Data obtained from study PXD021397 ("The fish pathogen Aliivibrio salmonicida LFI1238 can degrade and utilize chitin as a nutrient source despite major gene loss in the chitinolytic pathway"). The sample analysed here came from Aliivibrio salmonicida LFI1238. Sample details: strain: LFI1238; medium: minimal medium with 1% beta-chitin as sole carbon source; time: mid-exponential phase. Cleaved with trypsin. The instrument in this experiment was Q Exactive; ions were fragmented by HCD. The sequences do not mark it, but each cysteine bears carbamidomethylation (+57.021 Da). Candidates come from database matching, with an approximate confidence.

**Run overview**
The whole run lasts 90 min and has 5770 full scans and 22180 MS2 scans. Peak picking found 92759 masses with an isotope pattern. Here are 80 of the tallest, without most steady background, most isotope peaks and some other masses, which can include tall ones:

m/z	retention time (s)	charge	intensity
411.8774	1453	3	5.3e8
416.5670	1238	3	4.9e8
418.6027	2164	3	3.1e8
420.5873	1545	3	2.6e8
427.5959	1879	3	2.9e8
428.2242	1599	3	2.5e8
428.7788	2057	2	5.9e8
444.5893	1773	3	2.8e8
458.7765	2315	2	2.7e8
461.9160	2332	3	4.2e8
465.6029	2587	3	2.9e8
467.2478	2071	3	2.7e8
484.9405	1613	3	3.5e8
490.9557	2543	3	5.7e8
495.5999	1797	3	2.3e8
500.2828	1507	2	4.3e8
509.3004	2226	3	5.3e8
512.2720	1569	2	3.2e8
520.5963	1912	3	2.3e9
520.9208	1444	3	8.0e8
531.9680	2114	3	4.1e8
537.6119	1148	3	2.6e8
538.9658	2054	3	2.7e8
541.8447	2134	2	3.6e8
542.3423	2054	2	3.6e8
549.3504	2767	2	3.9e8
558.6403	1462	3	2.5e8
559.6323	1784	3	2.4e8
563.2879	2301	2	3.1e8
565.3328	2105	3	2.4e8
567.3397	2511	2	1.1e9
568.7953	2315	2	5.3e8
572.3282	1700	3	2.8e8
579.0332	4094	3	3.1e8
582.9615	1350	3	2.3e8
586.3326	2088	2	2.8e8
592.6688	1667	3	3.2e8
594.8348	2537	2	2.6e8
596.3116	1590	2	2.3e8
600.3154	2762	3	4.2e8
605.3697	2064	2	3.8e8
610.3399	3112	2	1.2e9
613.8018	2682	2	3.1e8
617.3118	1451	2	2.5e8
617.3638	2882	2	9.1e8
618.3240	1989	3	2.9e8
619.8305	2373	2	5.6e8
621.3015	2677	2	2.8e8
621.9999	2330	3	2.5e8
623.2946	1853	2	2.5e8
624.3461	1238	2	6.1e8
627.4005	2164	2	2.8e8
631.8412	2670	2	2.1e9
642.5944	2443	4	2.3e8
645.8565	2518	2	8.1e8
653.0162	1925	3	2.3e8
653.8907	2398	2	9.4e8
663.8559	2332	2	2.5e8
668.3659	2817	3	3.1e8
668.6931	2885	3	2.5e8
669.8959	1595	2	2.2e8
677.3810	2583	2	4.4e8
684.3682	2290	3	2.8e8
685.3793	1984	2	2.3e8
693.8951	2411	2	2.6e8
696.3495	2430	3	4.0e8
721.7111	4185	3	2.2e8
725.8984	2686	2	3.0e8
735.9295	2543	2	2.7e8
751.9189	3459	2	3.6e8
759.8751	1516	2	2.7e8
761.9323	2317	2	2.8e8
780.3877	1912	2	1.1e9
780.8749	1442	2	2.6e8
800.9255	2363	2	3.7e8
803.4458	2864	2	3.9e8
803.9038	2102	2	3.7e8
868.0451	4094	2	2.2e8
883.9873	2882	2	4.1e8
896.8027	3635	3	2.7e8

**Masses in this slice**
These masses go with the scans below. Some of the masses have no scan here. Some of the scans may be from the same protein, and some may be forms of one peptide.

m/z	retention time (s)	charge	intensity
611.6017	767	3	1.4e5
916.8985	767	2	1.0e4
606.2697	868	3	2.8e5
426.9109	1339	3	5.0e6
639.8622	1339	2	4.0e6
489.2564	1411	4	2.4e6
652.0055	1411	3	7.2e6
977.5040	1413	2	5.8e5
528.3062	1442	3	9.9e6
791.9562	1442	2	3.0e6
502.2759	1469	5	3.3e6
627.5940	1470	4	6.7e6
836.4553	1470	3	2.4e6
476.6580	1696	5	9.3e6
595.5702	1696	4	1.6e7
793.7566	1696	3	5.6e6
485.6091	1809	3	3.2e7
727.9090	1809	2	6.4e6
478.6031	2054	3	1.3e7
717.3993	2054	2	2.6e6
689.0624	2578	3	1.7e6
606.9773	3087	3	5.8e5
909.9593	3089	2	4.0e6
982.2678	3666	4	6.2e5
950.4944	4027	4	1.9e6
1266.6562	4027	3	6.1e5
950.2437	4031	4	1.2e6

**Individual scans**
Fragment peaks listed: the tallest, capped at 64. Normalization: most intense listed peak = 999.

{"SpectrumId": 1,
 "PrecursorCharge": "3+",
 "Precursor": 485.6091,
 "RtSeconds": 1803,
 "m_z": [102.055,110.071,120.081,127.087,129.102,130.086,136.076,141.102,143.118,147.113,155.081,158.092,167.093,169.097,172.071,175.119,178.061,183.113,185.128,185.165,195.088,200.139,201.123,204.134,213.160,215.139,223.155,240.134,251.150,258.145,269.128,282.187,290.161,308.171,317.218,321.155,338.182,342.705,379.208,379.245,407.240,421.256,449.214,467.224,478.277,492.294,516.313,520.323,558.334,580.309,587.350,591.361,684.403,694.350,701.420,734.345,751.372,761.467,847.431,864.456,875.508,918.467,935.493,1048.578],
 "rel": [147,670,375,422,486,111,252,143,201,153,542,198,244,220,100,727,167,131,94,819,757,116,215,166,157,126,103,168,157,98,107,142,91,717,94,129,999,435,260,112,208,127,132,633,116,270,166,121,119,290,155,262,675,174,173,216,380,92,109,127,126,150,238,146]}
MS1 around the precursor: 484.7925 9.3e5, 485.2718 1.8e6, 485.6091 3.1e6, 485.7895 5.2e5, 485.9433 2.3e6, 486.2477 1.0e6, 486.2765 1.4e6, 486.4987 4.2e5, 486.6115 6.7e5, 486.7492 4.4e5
Ion assignments:
102.06,Imm-E
110.07,Imm-H
136.08,Imm-Y
158.09,y1-NH3
167.09,internal GH-CO
172.07,internal GN
175.12,y1
185.13,internal LA
185.17,a2
195.09,internal GH
213.16,b2
223.16,internal HL-CO
251.15,internal HL
308.17,internal IGH
321.16,y2-NH3
338.18,y2
379.21,internal GHLA
379.25,a4
407.24,b4
421.26,internal IGHL
449.21,y3-H2O
467.22,y3
520.32,b5
580.31,y4
591.36,b6
694.35,y5
734.35,y6-NH3
751.37,y6
761.47,b8
847.43,y7-NH3
864.46,y7
875.51,b9
918.47,y8-NH3
935.49,y8
1048.58,y9
Leading candidate: VIGHLALGNLEYR
Probability: 0.99

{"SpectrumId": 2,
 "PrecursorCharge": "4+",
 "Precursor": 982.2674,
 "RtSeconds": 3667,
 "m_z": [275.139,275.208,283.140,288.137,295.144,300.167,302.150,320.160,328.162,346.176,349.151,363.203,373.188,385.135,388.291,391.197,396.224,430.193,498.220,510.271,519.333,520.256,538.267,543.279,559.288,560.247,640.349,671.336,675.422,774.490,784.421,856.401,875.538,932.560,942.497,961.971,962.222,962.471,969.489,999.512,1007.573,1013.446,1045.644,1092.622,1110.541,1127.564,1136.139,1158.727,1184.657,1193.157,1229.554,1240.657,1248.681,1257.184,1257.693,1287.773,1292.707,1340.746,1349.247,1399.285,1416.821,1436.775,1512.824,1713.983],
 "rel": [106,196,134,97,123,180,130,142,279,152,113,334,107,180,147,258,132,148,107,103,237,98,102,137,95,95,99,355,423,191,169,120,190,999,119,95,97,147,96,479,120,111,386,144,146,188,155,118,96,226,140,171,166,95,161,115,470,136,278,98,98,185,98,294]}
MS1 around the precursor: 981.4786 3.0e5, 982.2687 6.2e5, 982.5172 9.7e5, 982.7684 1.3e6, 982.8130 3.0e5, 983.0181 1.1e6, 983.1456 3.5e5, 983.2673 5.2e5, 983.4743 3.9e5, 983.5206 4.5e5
Ion assignments:
275.21,y2
288.14,internal GVM
295.14,internal FF
302.15,internal TAF-H2O
320.16,internal TAF
328.16,internal GGNV
349.15,internal FNS
363.20,a4
373.19,b4-H2O
388.29,y3
391.20,b4
510.27,a5
519.33,y4
520.26,b5-H2O
538.27,b5
675.42,y6
774.49,y7
875.54,y8
932.56,y9
1007.57,y19 2+
1045.64,y10
1092.62,y21 2+
1136.14,y22 2+
1158.73,y11
1193.16,y23 2+
1229.55,b12
1248.68,y24-NH3 2+
1257.18,y24 2+
1257.69,y24 2+ 13C
1287.77,y12
1292.71,y25 2+
1349.25,y26 2+
1416.82,y13
1512.82,y30 2+
1713.98,y16
Leading candidate: ATAFFNSYGGNVIAQNSGLGDKPSLEELIGTVGVMLKK
Probability: 0.95

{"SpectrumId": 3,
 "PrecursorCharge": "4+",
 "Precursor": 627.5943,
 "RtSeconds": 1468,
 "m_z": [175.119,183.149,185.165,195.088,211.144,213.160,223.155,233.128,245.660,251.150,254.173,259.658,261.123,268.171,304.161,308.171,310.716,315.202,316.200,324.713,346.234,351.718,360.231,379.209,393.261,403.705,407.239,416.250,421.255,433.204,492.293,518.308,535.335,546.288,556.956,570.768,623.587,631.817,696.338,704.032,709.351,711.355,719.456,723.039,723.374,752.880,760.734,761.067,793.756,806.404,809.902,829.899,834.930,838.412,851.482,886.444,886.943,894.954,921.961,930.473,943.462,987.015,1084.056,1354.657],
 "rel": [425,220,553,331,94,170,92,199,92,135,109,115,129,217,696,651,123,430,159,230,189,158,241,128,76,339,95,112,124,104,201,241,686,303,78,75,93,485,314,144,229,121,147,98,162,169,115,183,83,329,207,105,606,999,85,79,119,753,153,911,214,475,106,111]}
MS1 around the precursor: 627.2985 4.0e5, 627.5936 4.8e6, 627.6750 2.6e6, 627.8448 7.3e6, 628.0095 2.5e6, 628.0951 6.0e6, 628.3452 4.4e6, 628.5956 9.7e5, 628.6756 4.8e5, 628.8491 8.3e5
Ion assignments:
175.12,y1
185.17,internal VI-CO
195.09,internal GH
211.14,b2-NH3
213.16,internal VI
223.16,internal HL-CO
233.13,internal PY-CO
251.15,internal HL
259.66,b5-NH3 2+
261.12,internal PY
268.17,b5 2+
304.16,y2
308.17,internal IGH
316.20,b6-NH3 2+
324.71,b6 2+
351.72,b7-NH3 2+
360.23,b7 2+
379.21,internal GHLA
403.71,y6 2+
407.24,internal VIGH
421.26,internal IGHL
433.20,y3
518.31,b5-NH3
535.34,b5
546.29,y4
631.82,y9 2+
696.34,y10 2+
704.03,y17 3+
709.35,y5
719.46,b7
723.04,y18 3+
723.37,y18 3+ 13C
752.88,y11 2+
760.73,y19 3+
761.07,y19 3+ 13C
793.76,y20 3+
806.40,y6
809.90,y12 2+
829.90,y13-NH3 2+
838.41,y13 2+
851.48,b15 2+
886.44,y14-NH3 2+
886.94,y14-NH3 2+ 13C
894.95,y14 2+
921.96,y15-NH3 2+
930.47,y15 2+
943.46,y7
987.02,y16 2+
1084.06,y18 2+
Leading candidate: KVIGHLALGNLEYRHPYLEER
Probability: 0.99

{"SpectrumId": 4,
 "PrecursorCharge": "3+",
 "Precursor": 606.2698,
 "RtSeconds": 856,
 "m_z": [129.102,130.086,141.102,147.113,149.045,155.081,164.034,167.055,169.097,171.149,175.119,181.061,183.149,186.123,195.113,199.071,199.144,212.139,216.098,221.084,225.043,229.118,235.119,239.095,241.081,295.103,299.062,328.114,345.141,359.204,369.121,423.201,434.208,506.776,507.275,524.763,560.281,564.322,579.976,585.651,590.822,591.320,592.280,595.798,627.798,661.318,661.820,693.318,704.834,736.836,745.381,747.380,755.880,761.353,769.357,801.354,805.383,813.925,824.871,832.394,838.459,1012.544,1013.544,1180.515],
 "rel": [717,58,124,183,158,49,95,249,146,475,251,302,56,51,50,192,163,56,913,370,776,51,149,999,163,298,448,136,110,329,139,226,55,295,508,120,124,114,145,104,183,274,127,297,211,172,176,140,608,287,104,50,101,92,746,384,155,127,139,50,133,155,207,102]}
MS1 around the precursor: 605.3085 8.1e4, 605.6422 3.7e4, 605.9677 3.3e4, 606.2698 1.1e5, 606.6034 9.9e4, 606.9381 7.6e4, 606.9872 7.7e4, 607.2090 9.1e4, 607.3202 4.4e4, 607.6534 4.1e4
Ion assignments:
175.12,y1
199.07,b2-NH3
216.10,b2
328.11,b3-NH3
345.14,b3
359.20,y3-CH4SO
423.20,y3
560.28,y10-CH4SO 2+
592.28,y10 2+
595.80,y11-CH4SO 2+
627.80,y11 2+
661.32,y12-CH4SO 2+
661.82,y12-CH4SO 2+ 13C
693.32,y12 2+
704.83,y13-CH4SO 2+
736.84,y13 2+
769.36,y14-CH4SO 2+
801.35,y14 2+
805.38,y7-CH4SO
Leading candidate: SQESMAASRPYADTM[+15.9949]R
Probability: 0.90

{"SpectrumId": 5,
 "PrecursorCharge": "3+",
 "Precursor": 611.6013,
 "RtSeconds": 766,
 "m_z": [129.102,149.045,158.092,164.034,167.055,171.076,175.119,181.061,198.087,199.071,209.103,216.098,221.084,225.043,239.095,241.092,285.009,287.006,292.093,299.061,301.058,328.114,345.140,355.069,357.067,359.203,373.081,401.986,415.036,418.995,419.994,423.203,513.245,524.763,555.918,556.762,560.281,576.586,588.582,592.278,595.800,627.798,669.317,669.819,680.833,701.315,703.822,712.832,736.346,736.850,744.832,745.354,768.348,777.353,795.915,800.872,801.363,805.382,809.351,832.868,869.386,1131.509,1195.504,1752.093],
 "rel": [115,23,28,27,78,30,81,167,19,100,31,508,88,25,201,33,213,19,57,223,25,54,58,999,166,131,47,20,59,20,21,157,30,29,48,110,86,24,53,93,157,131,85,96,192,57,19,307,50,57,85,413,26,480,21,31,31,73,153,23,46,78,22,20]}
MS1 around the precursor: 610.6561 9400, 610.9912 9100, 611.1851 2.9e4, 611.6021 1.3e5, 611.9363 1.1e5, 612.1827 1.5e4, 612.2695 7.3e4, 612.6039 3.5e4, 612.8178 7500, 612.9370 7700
Compared with scan 4, the neutral mass is about 15.99 Da heavier. Shared peaks include that scan's b2, b3, y1, y3, y10 2+ and y11 2+. Moved by the same mass, divided by the ion's charge: scan 4's y12 2+ to 701.32, y13 2+ to 744.83, y14 2+ to 809.35.
Ion assignments:
158.09,y1-NH3
175.12,y1
198.09,b2-H2O
199.07,b2-NH3
216.10,b2
328.11,b3-NH3
345.14,b3
359.20,y3-CH4SO
423.20,y3
513.25,y8 2+
524.76,y9-CH4SO 2+
556.76,y9 2+
560.28,y10-CH4SO 2+
592.28,y10 2+
595.80,y11-CH4SO 2+
627.80,y11 2+
669.32,y12-CH4SO 2+
669.82,y12-CH4SO 2+ 13C
701.32,y12 2+
712.83,y13-CH4SO 2+
744.83,y13 2+
777.35,y14-CH4SO 2+
805.38,y7-CH4SO
809.35,y14 2+
869.39,y7
Leading candidate: SQESM[+15.9949]AASRPYADTM[+15.9949]R
Probability: 0.99

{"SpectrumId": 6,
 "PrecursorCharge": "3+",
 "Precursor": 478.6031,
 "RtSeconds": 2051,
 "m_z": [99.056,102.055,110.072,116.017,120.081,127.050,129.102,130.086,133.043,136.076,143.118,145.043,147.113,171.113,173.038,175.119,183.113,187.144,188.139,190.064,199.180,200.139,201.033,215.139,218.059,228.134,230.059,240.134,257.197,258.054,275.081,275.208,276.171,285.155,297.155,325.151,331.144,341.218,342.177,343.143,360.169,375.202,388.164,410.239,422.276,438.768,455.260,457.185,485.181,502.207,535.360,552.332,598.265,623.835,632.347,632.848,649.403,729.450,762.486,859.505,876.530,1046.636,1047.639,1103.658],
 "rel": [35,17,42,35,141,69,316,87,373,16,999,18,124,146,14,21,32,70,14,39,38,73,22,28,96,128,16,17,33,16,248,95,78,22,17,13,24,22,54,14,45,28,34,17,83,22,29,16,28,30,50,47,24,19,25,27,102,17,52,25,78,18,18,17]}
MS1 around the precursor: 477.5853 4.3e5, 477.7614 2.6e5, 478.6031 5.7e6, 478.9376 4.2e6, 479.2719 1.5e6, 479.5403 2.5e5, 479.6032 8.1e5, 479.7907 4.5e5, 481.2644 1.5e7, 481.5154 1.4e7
Ion assignments:
120.08,Imm-F
129.10,y1-H2O
130.09,y1-NH3
133.04,Imm-C(cam)
143.12,a2
147.11,y1
171.11,b2
190.06,internal CG-CO
200.14,internal LN-CO
218.06,internal CG
228.13,internal LN
257.20,y2-H2O
275.08,internal CGG
275.21,y2
276.17,internal FK
285.16,internal GLN
331.14,b3
341.22,internal LNI
342.18,internal NIN
360.17,a4
375.20,internal NLF
388.16,b4
422.28,y3
438.77,y7 2+
455.26,internal LNIN
535.36,y4
552.33,y10 2+
623.84,y11-NH3 2+
632.35,y11 2+
632.85,y11 2+ 13C
649.40,y5
762.49,y6
859.51,y7-NH3
876.53,y7
1046.64,y9
1047.64,y9 13C
1103.66,y10
Leading candidate: GLCGGLNINLFKK
Probability: 0.99

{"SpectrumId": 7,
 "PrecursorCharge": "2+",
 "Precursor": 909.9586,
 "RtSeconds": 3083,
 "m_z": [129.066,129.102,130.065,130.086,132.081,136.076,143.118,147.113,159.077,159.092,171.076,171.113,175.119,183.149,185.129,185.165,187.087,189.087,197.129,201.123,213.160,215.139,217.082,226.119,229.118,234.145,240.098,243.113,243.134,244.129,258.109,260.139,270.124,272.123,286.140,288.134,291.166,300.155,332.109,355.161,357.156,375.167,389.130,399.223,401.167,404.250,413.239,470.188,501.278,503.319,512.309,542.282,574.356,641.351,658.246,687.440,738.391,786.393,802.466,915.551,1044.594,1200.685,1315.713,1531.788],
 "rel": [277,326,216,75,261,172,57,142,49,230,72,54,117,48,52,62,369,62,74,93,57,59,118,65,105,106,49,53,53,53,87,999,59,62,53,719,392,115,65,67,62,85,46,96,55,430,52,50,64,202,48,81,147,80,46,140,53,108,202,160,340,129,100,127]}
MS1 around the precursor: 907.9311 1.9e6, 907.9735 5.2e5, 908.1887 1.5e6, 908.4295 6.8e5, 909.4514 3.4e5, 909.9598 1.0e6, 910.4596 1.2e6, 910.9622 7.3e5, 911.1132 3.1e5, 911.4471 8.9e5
Ion assignments:
129.10,y1-H2O
130.09,y1-NH3
143.12,internal AV-CO
147.11,y1
159.09,Imm-W
171.11,internal AV
185.13,internal LA
185.17,internal VI-CO
189.09,internal SE-CO
201.12,internal VE-CO
213.16,internal VI
215.14,internal EI-CO
217.08,internal SE
229.12,internal VE
234.15,y2
243.13,internal EI
260.14,a2
270.12,b2-H2O
272.12,internal DGV
286.14,internal GVE
288.13,b2
291.17,y3
300.16,internal DLA
332.11,internal SED
357.16,b3-H2O
375.17,b3
389.13,internal SEDG
399.22,internal GVEI
401.17,internal EDGV
404.25,y4
413.24,internal IDLA
503.32,y5
574.36,y6
658.25,b6-H2O
687.44,y7
802.47,y8
915.55,y9
1044.59,y10
1200.69,y12
1315.71,y13
1531.79,y15
Leading candidate: TWSEDGVEIDLAVIGSK
Probability: 0.99

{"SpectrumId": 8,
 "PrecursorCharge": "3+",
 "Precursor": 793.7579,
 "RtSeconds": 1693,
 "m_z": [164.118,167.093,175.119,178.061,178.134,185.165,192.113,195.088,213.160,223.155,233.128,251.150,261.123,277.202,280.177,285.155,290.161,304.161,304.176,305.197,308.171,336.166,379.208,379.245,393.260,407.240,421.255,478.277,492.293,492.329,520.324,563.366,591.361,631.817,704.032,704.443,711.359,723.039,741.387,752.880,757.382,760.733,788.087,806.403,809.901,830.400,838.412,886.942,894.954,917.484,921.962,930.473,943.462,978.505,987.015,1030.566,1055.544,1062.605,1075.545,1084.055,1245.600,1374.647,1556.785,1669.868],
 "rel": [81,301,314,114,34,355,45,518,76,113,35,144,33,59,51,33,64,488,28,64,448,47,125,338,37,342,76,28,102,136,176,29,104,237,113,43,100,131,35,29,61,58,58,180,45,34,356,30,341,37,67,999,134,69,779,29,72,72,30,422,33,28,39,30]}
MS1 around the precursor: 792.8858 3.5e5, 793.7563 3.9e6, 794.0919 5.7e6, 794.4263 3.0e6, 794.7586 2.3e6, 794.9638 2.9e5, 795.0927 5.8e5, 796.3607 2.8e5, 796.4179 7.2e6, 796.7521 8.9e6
Compared with scan 3, this peptide measures about 128.10 Da lighter. Recurring here: scan 3's y13 2+, y14 2+, y15 2+, y16 2+, y17 3+, y18 2+, y18 3+ and y19 3+. Moved by the same mass: scan 3's b5 to 407.24 (b4 here), b7 to 591.36 (b6 here).
Ion assignments:
167.09,internal GH-CO
175.12,y1
185.17,a2
195.09,internal GH
213.16,b2
223.16,internal HL-CO
233.13,internal PY-CO
251.15,internal HL
261.12,internal PY
285.16,internal LGN
304.16,y2
308.17,internal IGH
379.21,internal GHLA
379.25,a4
407.24,b4
421.26,internal IGHL
492.33,a5
520.32,b5
563.37,a6
591.36,b6
631.82,y9 2+
704.03,y17 3+
704.44,b7
723.04,y18 3+
752.88,y11 2+
760.73,y19 3+
788.09,precursor-NH3 3+
806.40,y6
809.90,y12 2+
838.41,y13 2+
894.95,y14 2+
917.48,b16 2+
921.96,y15-NH3 2+
930.47,y15 2+
943.46,y7
978.51,y16-NH3 2+
987.02,y16 2+
1055.54,y17 2+
1075.55,y18-NH3 2+
1084.06,y18 2+
1245.60,y9-NH3
1374.65,y10-NH3
Leading candidate: VIGHLALGNLEYRHPYLEER
Probability: 0.99

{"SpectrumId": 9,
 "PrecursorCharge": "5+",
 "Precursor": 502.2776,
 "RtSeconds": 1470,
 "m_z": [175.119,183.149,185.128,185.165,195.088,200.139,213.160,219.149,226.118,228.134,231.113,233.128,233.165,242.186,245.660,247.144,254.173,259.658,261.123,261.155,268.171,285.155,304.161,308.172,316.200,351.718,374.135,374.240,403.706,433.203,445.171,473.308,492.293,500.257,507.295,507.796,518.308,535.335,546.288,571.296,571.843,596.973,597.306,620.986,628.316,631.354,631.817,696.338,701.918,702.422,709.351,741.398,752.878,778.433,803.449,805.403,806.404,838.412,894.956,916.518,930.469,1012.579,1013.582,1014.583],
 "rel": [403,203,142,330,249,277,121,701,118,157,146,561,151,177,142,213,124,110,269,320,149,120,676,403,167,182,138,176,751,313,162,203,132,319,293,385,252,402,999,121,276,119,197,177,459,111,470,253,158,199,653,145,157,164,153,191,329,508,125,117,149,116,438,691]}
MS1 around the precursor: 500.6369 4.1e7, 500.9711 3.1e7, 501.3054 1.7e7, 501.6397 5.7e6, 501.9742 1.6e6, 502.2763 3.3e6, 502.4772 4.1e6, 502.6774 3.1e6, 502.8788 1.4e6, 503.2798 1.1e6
The same neutral mass as scan 3, in a different charge state and at about the same time. Shared peaks include scan 3's y6, y6 2+, y9 2+, y10 2+, y11 2+, y13 2+, y14 2+ and y15 2+.
Ion assignments:
175.12,y1
185.13,internal LA
185.17,internal VI-CO
195.09,internal GH
200.14,internal NL-CO
213.16,internal VI
228.13,internal NL
233.13,internal PY-CO
259.66,b5-NH3 2+
261.12,internal PY
268.17,b5 2+
285.16,internal LGN
304.16,y2
308.17,internal IGH
316.20,b6-NH3 2+
351.72,b7-NH3 2+
403.71,y6 2+
433.20,y3
518.31,b5-NH3
535.34,b5
546.29,y4
596.97,y14 3+
597.31,y14 3+ 13C
631.82,y9 2+
696.34,y10 2+
709.35,y5
752.88,y11 2+
806.40,y6
838.41,y13 2+
894.96,y14 2+
930.47,y15 2+
Leading candidate: KVIGHLALGNLEYRHPYLEER
Probability: 0.99

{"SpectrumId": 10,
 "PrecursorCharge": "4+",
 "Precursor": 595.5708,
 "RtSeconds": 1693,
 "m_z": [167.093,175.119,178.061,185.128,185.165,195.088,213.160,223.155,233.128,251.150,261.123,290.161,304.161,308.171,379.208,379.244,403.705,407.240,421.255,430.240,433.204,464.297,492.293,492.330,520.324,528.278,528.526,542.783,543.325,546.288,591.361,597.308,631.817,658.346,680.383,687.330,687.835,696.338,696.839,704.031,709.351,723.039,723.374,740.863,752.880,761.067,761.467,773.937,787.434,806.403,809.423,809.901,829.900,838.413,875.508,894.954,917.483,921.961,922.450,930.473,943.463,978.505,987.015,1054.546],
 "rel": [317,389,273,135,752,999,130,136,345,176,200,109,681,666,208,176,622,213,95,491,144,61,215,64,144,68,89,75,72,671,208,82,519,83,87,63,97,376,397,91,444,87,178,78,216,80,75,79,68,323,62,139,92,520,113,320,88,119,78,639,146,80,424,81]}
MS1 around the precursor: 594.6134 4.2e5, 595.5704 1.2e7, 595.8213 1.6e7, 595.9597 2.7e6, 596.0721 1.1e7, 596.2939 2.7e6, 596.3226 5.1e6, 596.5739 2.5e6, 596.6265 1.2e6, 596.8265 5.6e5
The same neutral mass as scan 8, at another charge and at about the same time. Recurring here: scan 8's y11 2+, y12 2+, y13 2+, y14 2+, y15 2+, y16 2+, y17 3+ and y18 3+.
Ion assignments:
167.09,internal GH-CO
175.12,y1
185.13,internal LA
185.17,a2
195.09,internal GH
213.16,b2
223.16,internal HL-CO
233.13,internal PY-CO
251.15,internal HL
261.12,internal PY
304.16,y2
308.17,internal IGH
379.21,internal GHLA
379.24,a4
403.71,y6 2+
407.24,b4
421.26,internal IGHL
433.20,y3
492.33,a5
520.32,b5
528.28,y4-H2O
546.29,y4
591.36,b6
631.82,y9 2+
658.35,y16 3+
687.33,y10-H2O 2+
687.84,y10-H2O 2+ 13C
696.34,y10 2+
696.84,y10 2+ 13C
704.03,y17 3+
709.35,y5
723.04,y18 3+
723.37,y18 3+ 13C
752.88,y11 2+
761.47,b8
787.43,b14 2+
806.40,y6
809.90,y12 2+
829.90,y13-NH3 2+
838.41,y13 2+
875.51,b9
894.95,y14 2+
917.48,b16 2+
921.96,y15-NH3 2+
930.47,y15 2+
943.46,y7
978.51,y16-NH3 2+
987.02,y16 2+
Leading candidate: VIGHLALGNLEYRHPYLEER
Probability: 0.99
Probably co-isolated: AGLGM[+15.9949]M[+15.9949]DGVLEHIPSAR, 3+, precursor 595.96. Ions: y4 430.24, y5 543.33, y6 680.38, y7 809.42

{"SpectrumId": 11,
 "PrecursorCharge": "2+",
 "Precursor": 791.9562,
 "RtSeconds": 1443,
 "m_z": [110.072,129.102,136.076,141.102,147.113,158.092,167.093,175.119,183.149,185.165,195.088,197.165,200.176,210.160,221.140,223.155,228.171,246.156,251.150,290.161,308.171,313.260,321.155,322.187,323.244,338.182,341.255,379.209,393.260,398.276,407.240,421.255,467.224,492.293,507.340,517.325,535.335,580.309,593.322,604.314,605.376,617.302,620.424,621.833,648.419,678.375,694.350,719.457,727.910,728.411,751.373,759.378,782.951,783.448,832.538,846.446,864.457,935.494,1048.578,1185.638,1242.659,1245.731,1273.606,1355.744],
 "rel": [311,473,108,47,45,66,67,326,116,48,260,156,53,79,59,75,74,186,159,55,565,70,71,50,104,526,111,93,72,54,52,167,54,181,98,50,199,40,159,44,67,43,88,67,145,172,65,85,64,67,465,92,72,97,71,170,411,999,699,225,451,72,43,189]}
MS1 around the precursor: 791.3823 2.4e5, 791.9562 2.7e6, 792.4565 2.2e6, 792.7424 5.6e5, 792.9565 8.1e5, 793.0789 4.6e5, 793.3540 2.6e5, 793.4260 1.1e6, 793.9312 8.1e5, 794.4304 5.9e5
Against scan 1, this peptide measures about 128.09 Da heavier. Shared peaks include that scan's y2, y3, y4, y5, y6, y7, y8 and y9. Moved by the same mass: scan 1's b2 to 341.26 (b3 here), b4 to 535.34 (b5 here), b5 to 648.42 (b6 here), b6 to 719.46 (b7 here).
Ion assignments:
110.07,Imm-H
136.08,Imm-Y
158.09,y1-NH3
167.09,internal GH-CO
175.12,y1
195.09,internal GH
200.18,a2
210.16,b2-H2O
223.16,internal HL-CO
228.17,b2
251.15,internal HL
308.17,internal IGH
313.26,a3
321.16,y2-NH3
322.19,internal HLA
323.24,b3-H2O
338.18,y2
341.26,b3
379.21,internal GHLA
398.28,b4
407.24,internal VIGH
421.26,internal IGHL
467.22,y3
507.34,a5
517.33,b5-H2O
535.34,b5
580.31,y4
593.32,y10 2+
620.42,a6
621.83,y11 2+
648.42,b6
678.38,y12 2+
694.35,y5
719.46,b7
727.91,y13 2+
728.41,y13 2+ 13C
751.37,y6
782.95,precursor-H2O 2+
783.45,precursor-NH3 2+
832.54,b8
846.45,y7-H2O
864.46,y7
935.49,y8
1048.58,y9
1185.64,y10
1242.66,y11
1245.73,b12
1355.74,y12
Leading candidate: KVIGHLALGNLEYR
Probability: 0.99

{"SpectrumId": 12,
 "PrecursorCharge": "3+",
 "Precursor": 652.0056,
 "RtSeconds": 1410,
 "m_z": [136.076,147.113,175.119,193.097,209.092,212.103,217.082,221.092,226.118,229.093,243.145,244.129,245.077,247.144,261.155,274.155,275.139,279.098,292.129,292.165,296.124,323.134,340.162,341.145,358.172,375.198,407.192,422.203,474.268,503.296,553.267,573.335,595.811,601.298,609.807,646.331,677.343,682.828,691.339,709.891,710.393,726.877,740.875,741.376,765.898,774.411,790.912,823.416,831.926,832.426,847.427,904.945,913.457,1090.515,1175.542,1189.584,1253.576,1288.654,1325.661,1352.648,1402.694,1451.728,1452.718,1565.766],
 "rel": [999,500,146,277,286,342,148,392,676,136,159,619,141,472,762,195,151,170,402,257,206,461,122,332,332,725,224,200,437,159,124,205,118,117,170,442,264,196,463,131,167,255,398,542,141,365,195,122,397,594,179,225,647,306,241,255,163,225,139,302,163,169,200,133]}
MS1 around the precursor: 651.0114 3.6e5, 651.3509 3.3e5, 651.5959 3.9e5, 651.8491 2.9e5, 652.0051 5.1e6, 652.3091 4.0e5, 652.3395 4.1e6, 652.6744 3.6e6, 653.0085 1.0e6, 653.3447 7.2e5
Ion assignments:
136.08,Imm-Y
147.11,y1
217.08,internal DE-CO
229.09,internal NN
243.15,y2-H2O
244.13,y2-NH3
245.08,internal DE
261.16,y2
274.16,b2-H2O
275.14,b2-NH3
279.10,internal YD
292.17,b2
358.17,y3-NH3
375.20,y3
407.19,b3
474.27,y4
503.30,y8 2+
553.27,b9 2+
573.34,y5
601.30,b10-NH3 2+
609.81,b10 2+
646.33,precursor-NH3 3+
682.83,b11-NH3 2+
691.34,b11 2+
709.89,y12 2+
710.39,y12 2+ 13C
740.88,b12 2+
741.38,b12 2+ 13C
765.90,y13-NH3 2+
774.41,y13 2+
823.42,y14-NH3 2+
831.93,y14 2+
832.43,y14 2+ 13C
847.43,b14 2+
904.95,y15-NH3 2+
913.46,y15 2+
Leading candidate: KYDEGQLDRLYVVNNK
Probability: 0.99

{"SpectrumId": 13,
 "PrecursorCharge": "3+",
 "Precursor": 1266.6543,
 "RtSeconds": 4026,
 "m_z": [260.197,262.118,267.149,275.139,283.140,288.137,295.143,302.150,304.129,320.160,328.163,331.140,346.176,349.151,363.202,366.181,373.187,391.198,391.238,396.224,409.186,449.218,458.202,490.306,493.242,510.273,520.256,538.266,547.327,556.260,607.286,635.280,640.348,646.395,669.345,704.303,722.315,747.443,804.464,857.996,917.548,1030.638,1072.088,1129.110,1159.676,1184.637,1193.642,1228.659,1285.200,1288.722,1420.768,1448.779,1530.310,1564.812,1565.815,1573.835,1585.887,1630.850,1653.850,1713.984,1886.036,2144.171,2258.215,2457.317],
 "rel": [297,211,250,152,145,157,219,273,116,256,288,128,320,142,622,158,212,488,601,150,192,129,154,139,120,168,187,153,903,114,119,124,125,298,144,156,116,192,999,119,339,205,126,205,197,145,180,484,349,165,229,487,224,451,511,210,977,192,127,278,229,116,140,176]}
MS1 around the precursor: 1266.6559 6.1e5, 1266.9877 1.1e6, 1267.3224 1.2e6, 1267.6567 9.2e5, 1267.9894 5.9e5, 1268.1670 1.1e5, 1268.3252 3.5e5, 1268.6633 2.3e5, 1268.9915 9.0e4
Relative to scan 2, this peptide measures about 128.10 Da lighter. Recurring here: that scan's b4 and b5. Shifted by that mass: scan 2's y3 to 260.20 (y2 here), y4 to 391.24 (y3 here), y6 to 547.33 (y5 here), y7 to 646.40 (y6 here), y8 to 747.44 (y7 here).
Ion assignments:
260.20,y2
262.12,internal FN
267.15,internal FF-CO
288.14,internal GVM
295.14,internal FF
302.15,internal TAF-H2O
320.16,internal TAF
328.16,internal GGNV
331.14,internal FNS-H2O
349.15,internal FNS
363.20,a4
366.18,internal AFF
373.19,b4-H2O
391.20,b4
391.24,y3
409.19,internal FFN
490.31,y4
510.27,a5
520.26,b5-H2O
538.27,b5
547.33,y5
556.26,internal PSLEE
635.28,b6-NH3
646.40,y6
669.35,internal PSLEEL
722.32,b7-NH3
747.44,y7
804.46,y8
917.55,y9
1030.64,y10
1072.09,y21 2+
1129.11,y22 2+
1159.68,y11
1228.66,y24 2+
1285.20,y25 2+
1288.72,y12
1448.78,y29 2+
1530.31,y30 2+
1564.81,y31-H2O 2+
1573.84,y31 2+
1585.89,y15
1630.85,y32 2+
1713.98,y16
1886.04,y18
Leading candidate: ATAFFNSYGGNVIAQNSGLGDKPSLEELIGTVGVMLK
Probability: 0.85
Competing matches: ATFAFNSYGGNVIAQNSGLGDKPSLEELIGTVGVMLK, probability 0.15

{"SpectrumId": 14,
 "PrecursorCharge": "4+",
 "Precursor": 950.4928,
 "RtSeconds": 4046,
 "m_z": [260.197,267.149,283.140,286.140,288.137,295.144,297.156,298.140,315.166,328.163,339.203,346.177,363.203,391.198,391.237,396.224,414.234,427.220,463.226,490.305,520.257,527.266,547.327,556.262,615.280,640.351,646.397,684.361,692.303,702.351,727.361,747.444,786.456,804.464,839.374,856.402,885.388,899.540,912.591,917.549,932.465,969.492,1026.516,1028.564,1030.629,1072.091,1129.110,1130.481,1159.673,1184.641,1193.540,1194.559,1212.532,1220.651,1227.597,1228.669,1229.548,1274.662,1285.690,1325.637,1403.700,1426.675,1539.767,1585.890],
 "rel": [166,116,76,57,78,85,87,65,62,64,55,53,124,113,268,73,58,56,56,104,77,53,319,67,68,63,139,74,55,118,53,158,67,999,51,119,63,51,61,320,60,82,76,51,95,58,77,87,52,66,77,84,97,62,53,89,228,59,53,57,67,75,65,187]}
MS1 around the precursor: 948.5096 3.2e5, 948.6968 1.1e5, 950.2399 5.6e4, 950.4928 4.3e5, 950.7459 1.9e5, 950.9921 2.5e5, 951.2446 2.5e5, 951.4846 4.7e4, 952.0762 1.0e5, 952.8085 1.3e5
Ion assignments:
260.20,y2
267.15,internal FF-CO
286.14,internal LGD
288.14,internal GVM
295.14,internal FF
315.17,internal SGLG
328.16,internal GGNV
363.20,a4
391.20,b4
391.24,y3
414.23,internal LGDK
427.22,internal PSLE
490.31,y4
520.26,b5-H2O
547.33,y5
556.26,internal PSLEE
646.40,y6
747.44,y7
786.46,y8-H2O
804.46,y8
899.54,y9-H2O
917.55,y9
1028.56,y20 2+
1030.63,y10
1072.09,y21 2+
1129.11,y22 2+
1130.48,b11
1159.67,y11
1212.53,b12-NH3
1228.67,y24 2+
1229.55,b12
1585.89,y15
Leading candidate: ATAFFNSYGGNVIAQNSGLGDKPSLEELIGTVGVMLK via the M+1 peak
Probability: 0.95

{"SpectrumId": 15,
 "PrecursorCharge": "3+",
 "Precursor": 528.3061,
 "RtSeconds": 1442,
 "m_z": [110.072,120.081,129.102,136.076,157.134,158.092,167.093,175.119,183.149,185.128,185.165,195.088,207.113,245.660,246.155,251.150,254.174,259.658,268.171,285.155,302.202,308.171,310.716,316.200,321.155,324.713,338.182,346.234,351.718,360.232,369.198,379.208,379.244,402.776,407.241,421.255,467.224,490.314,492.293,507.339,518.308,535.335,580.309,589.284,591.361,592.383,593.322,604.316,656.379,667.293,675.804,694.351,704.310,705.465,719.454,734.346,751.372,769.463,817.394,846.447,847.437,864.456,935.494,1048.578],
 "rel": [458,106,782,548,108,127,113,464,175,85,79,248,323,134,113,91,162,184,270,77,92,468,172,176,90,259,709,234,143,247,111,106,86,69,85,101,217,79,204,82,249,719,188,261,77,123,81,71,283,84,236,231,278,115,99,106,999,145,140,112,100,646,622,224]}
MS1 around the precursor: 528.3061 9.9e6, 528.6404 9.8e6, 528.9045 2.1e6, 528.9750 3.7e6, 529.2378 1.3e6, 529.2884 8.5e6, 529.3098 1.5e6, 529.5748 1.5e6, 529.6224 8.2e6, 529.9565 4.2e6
Same neutral mass as scan 11, in a different charge state and at about the same time. Shared peaks include that scan's y3, y4, y5, y6, y7, y8, y9 and y10 2+.
Ion assignments:
110.07,Imm-H
136.08,Imm-Y
157.13,internal LA-CO
158.09,y1-NH3
167.09,internal GH-CO
175.12,y1
185.13,internal LA
195.09,internal GH
251.15,internal HL
259.66,b5-NH3 2+
268.17,b5 2+
285.16,internal LGN
308.17,internal IGH
316.20,b6-NH3 2+
321.16,y2-NH3
324.71,b6 2+
338.18,y2
351.72,b7-NH3 2+
360.23,b7 2+
379.21,internal GHLA
407.24,internal VIGH
421.26,internal IGHL
467.22,y3
507.34,a5
518.31,b5-NH3
535.34,b5
580.31,y4
593.32,y10 2+
694.35,y5
719.45,b7
734.35,y6-NH3
751.37,y6
846.45,y7-H2O
847.44,y7-NH3
864.46,y7
935.49,y8
1048.58,y9
Leading candidate: KVIGHLALGNLEYR
Probability: 0.99
Probably co-isolated: KPM[+15.9949]ALVILDGYGHR, 3+, precursor 529.29. Ions: y3 369.20, y5 589.28, b6 656.38, y6 704.31, b7 769.46, y7 817.39

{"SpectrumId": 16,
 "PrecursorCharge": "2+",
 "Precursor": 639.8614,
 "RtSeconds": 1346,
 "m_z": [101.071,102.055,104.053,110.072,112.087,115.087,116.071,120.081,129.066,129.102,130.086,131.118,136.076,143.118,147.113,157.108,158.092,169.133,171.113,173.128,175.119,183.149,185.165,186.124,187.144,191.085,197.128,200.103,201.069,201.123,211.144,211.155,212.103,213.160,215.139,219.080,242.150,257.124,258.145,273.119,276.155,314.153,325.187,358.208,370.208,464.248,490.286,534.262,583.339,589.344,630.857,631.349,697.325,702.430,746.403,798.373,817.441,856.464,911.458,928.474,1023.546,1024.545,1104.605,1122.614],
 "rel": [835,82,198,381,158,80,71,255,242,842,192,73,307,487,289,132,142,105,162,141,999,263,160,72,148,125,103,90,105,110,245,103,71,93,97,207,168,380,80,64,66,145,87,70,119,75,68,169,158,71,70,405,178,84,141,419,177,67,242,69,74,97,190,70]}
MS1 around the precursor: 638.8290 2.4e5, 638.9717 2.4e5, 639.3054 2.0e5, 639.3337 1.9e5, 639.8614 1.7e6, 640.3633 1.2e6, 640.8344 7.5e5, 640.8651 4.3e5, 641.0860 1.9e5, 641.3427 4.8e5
Ion assignments:
112.09,Imm-R-NH3
136.08,Imm-Y
157.11,y1-H2O
158.09,y1-NH3
175.12,y1
273.12,y2-NH3
589.34,b5
630.86,precursor-H2O 2+
631.35,precursor-NH3 2+
702.43,b6
1023.55,y9
1104.61,b10
1122.61,y10
Leading candidate: RVGYIIISSDR
Probability: 0.99

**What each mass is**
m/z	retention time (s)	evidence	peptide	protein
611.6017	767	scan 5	SQESM[+15.9949]AASRPYADTM[+15.9949]R	atpG
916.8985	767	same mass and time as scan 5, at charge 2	SQESM[+15.9949]AASRPYADTM[+15.9949]R	atpG
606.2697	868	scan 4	SQESMAASRPYADTM[+15.9949]R	atpG
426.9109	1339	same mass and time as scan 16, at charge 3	RVGYIIISSDR	atpG
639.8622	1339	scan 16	RVGYIIISSDR	atpG
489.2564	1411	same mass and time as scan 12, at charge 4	KYDEGQLDRLYVVNNK	atpG
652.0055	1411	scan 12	KYDEGQLDRLYVVNNK	atpG
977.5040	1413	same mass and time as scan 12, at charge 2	KYDEGQLDRLYVVNNK	atpG
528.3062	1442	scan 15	KVIGHLALGNLEYR	atpG
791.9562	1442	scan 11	KVIGHLALGNLEYR	atpG
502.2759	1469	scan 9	KVIGHLALGNLEYRHPYLEER	atpG
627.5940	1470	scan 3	KVIGHLALGNLEYRHPYLEER	atpG
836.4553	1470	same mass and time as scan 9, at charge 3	KVIGHLALGNLEYRHPYLEER	atpG
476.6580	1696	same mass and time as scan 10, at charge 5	VIGHLALGNLEYRHPYLEER	atpG
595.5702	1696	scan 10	VIGHLALGNLEYRHPYLEER	atpG
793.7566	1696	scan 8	VIGHLALGNLEYRHPYLEER	atpG
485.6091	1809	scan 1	VIGHLALGNLEYR	atpG
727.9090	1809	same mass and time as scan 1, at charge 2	VIGHLALGNLEYR	atpG
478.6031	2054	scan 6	GLCGGLNINLFKK	atpG
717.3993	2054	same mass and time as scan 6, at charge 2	GLCGGLNINLFKK	atpG
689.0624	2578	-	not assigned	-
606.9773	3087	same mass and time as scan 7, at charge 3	TWSEDGVEIDLAVIGSK	atpG
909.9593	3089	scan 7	TWSEDGVEIDLAVIGSK	atpG
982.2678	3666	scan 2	ATAFFNSYGGNVIAQNSGLGDKPSLEELIGTVGVMLKK	atpG
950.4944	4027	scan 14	ATAFFNSYGGNVIAQNSGLGDKPSLEELIGTVGVMLK via the M+1 peak	atpG
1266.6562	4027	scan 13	ATAFFNSYGGNVIAQNSGLGDKPSLEELIGTVGVMLK	atpG
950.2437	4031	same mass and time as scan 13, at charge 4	ATAFFNSYGGNVIAQNSGLGDKPSLEELIGTVGVMLK	atpG

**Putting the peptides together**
- Scans 1, 2, 3, 4, 5, 6, 7, 8, 9, 10, 11, 12, 13, 14, 15 and 16: 11 peptides of ATP synthase gamma chain (atpG, B6EHG5). These scans cover residues 35-71, 75-98 and 105-174 of its 288 residues.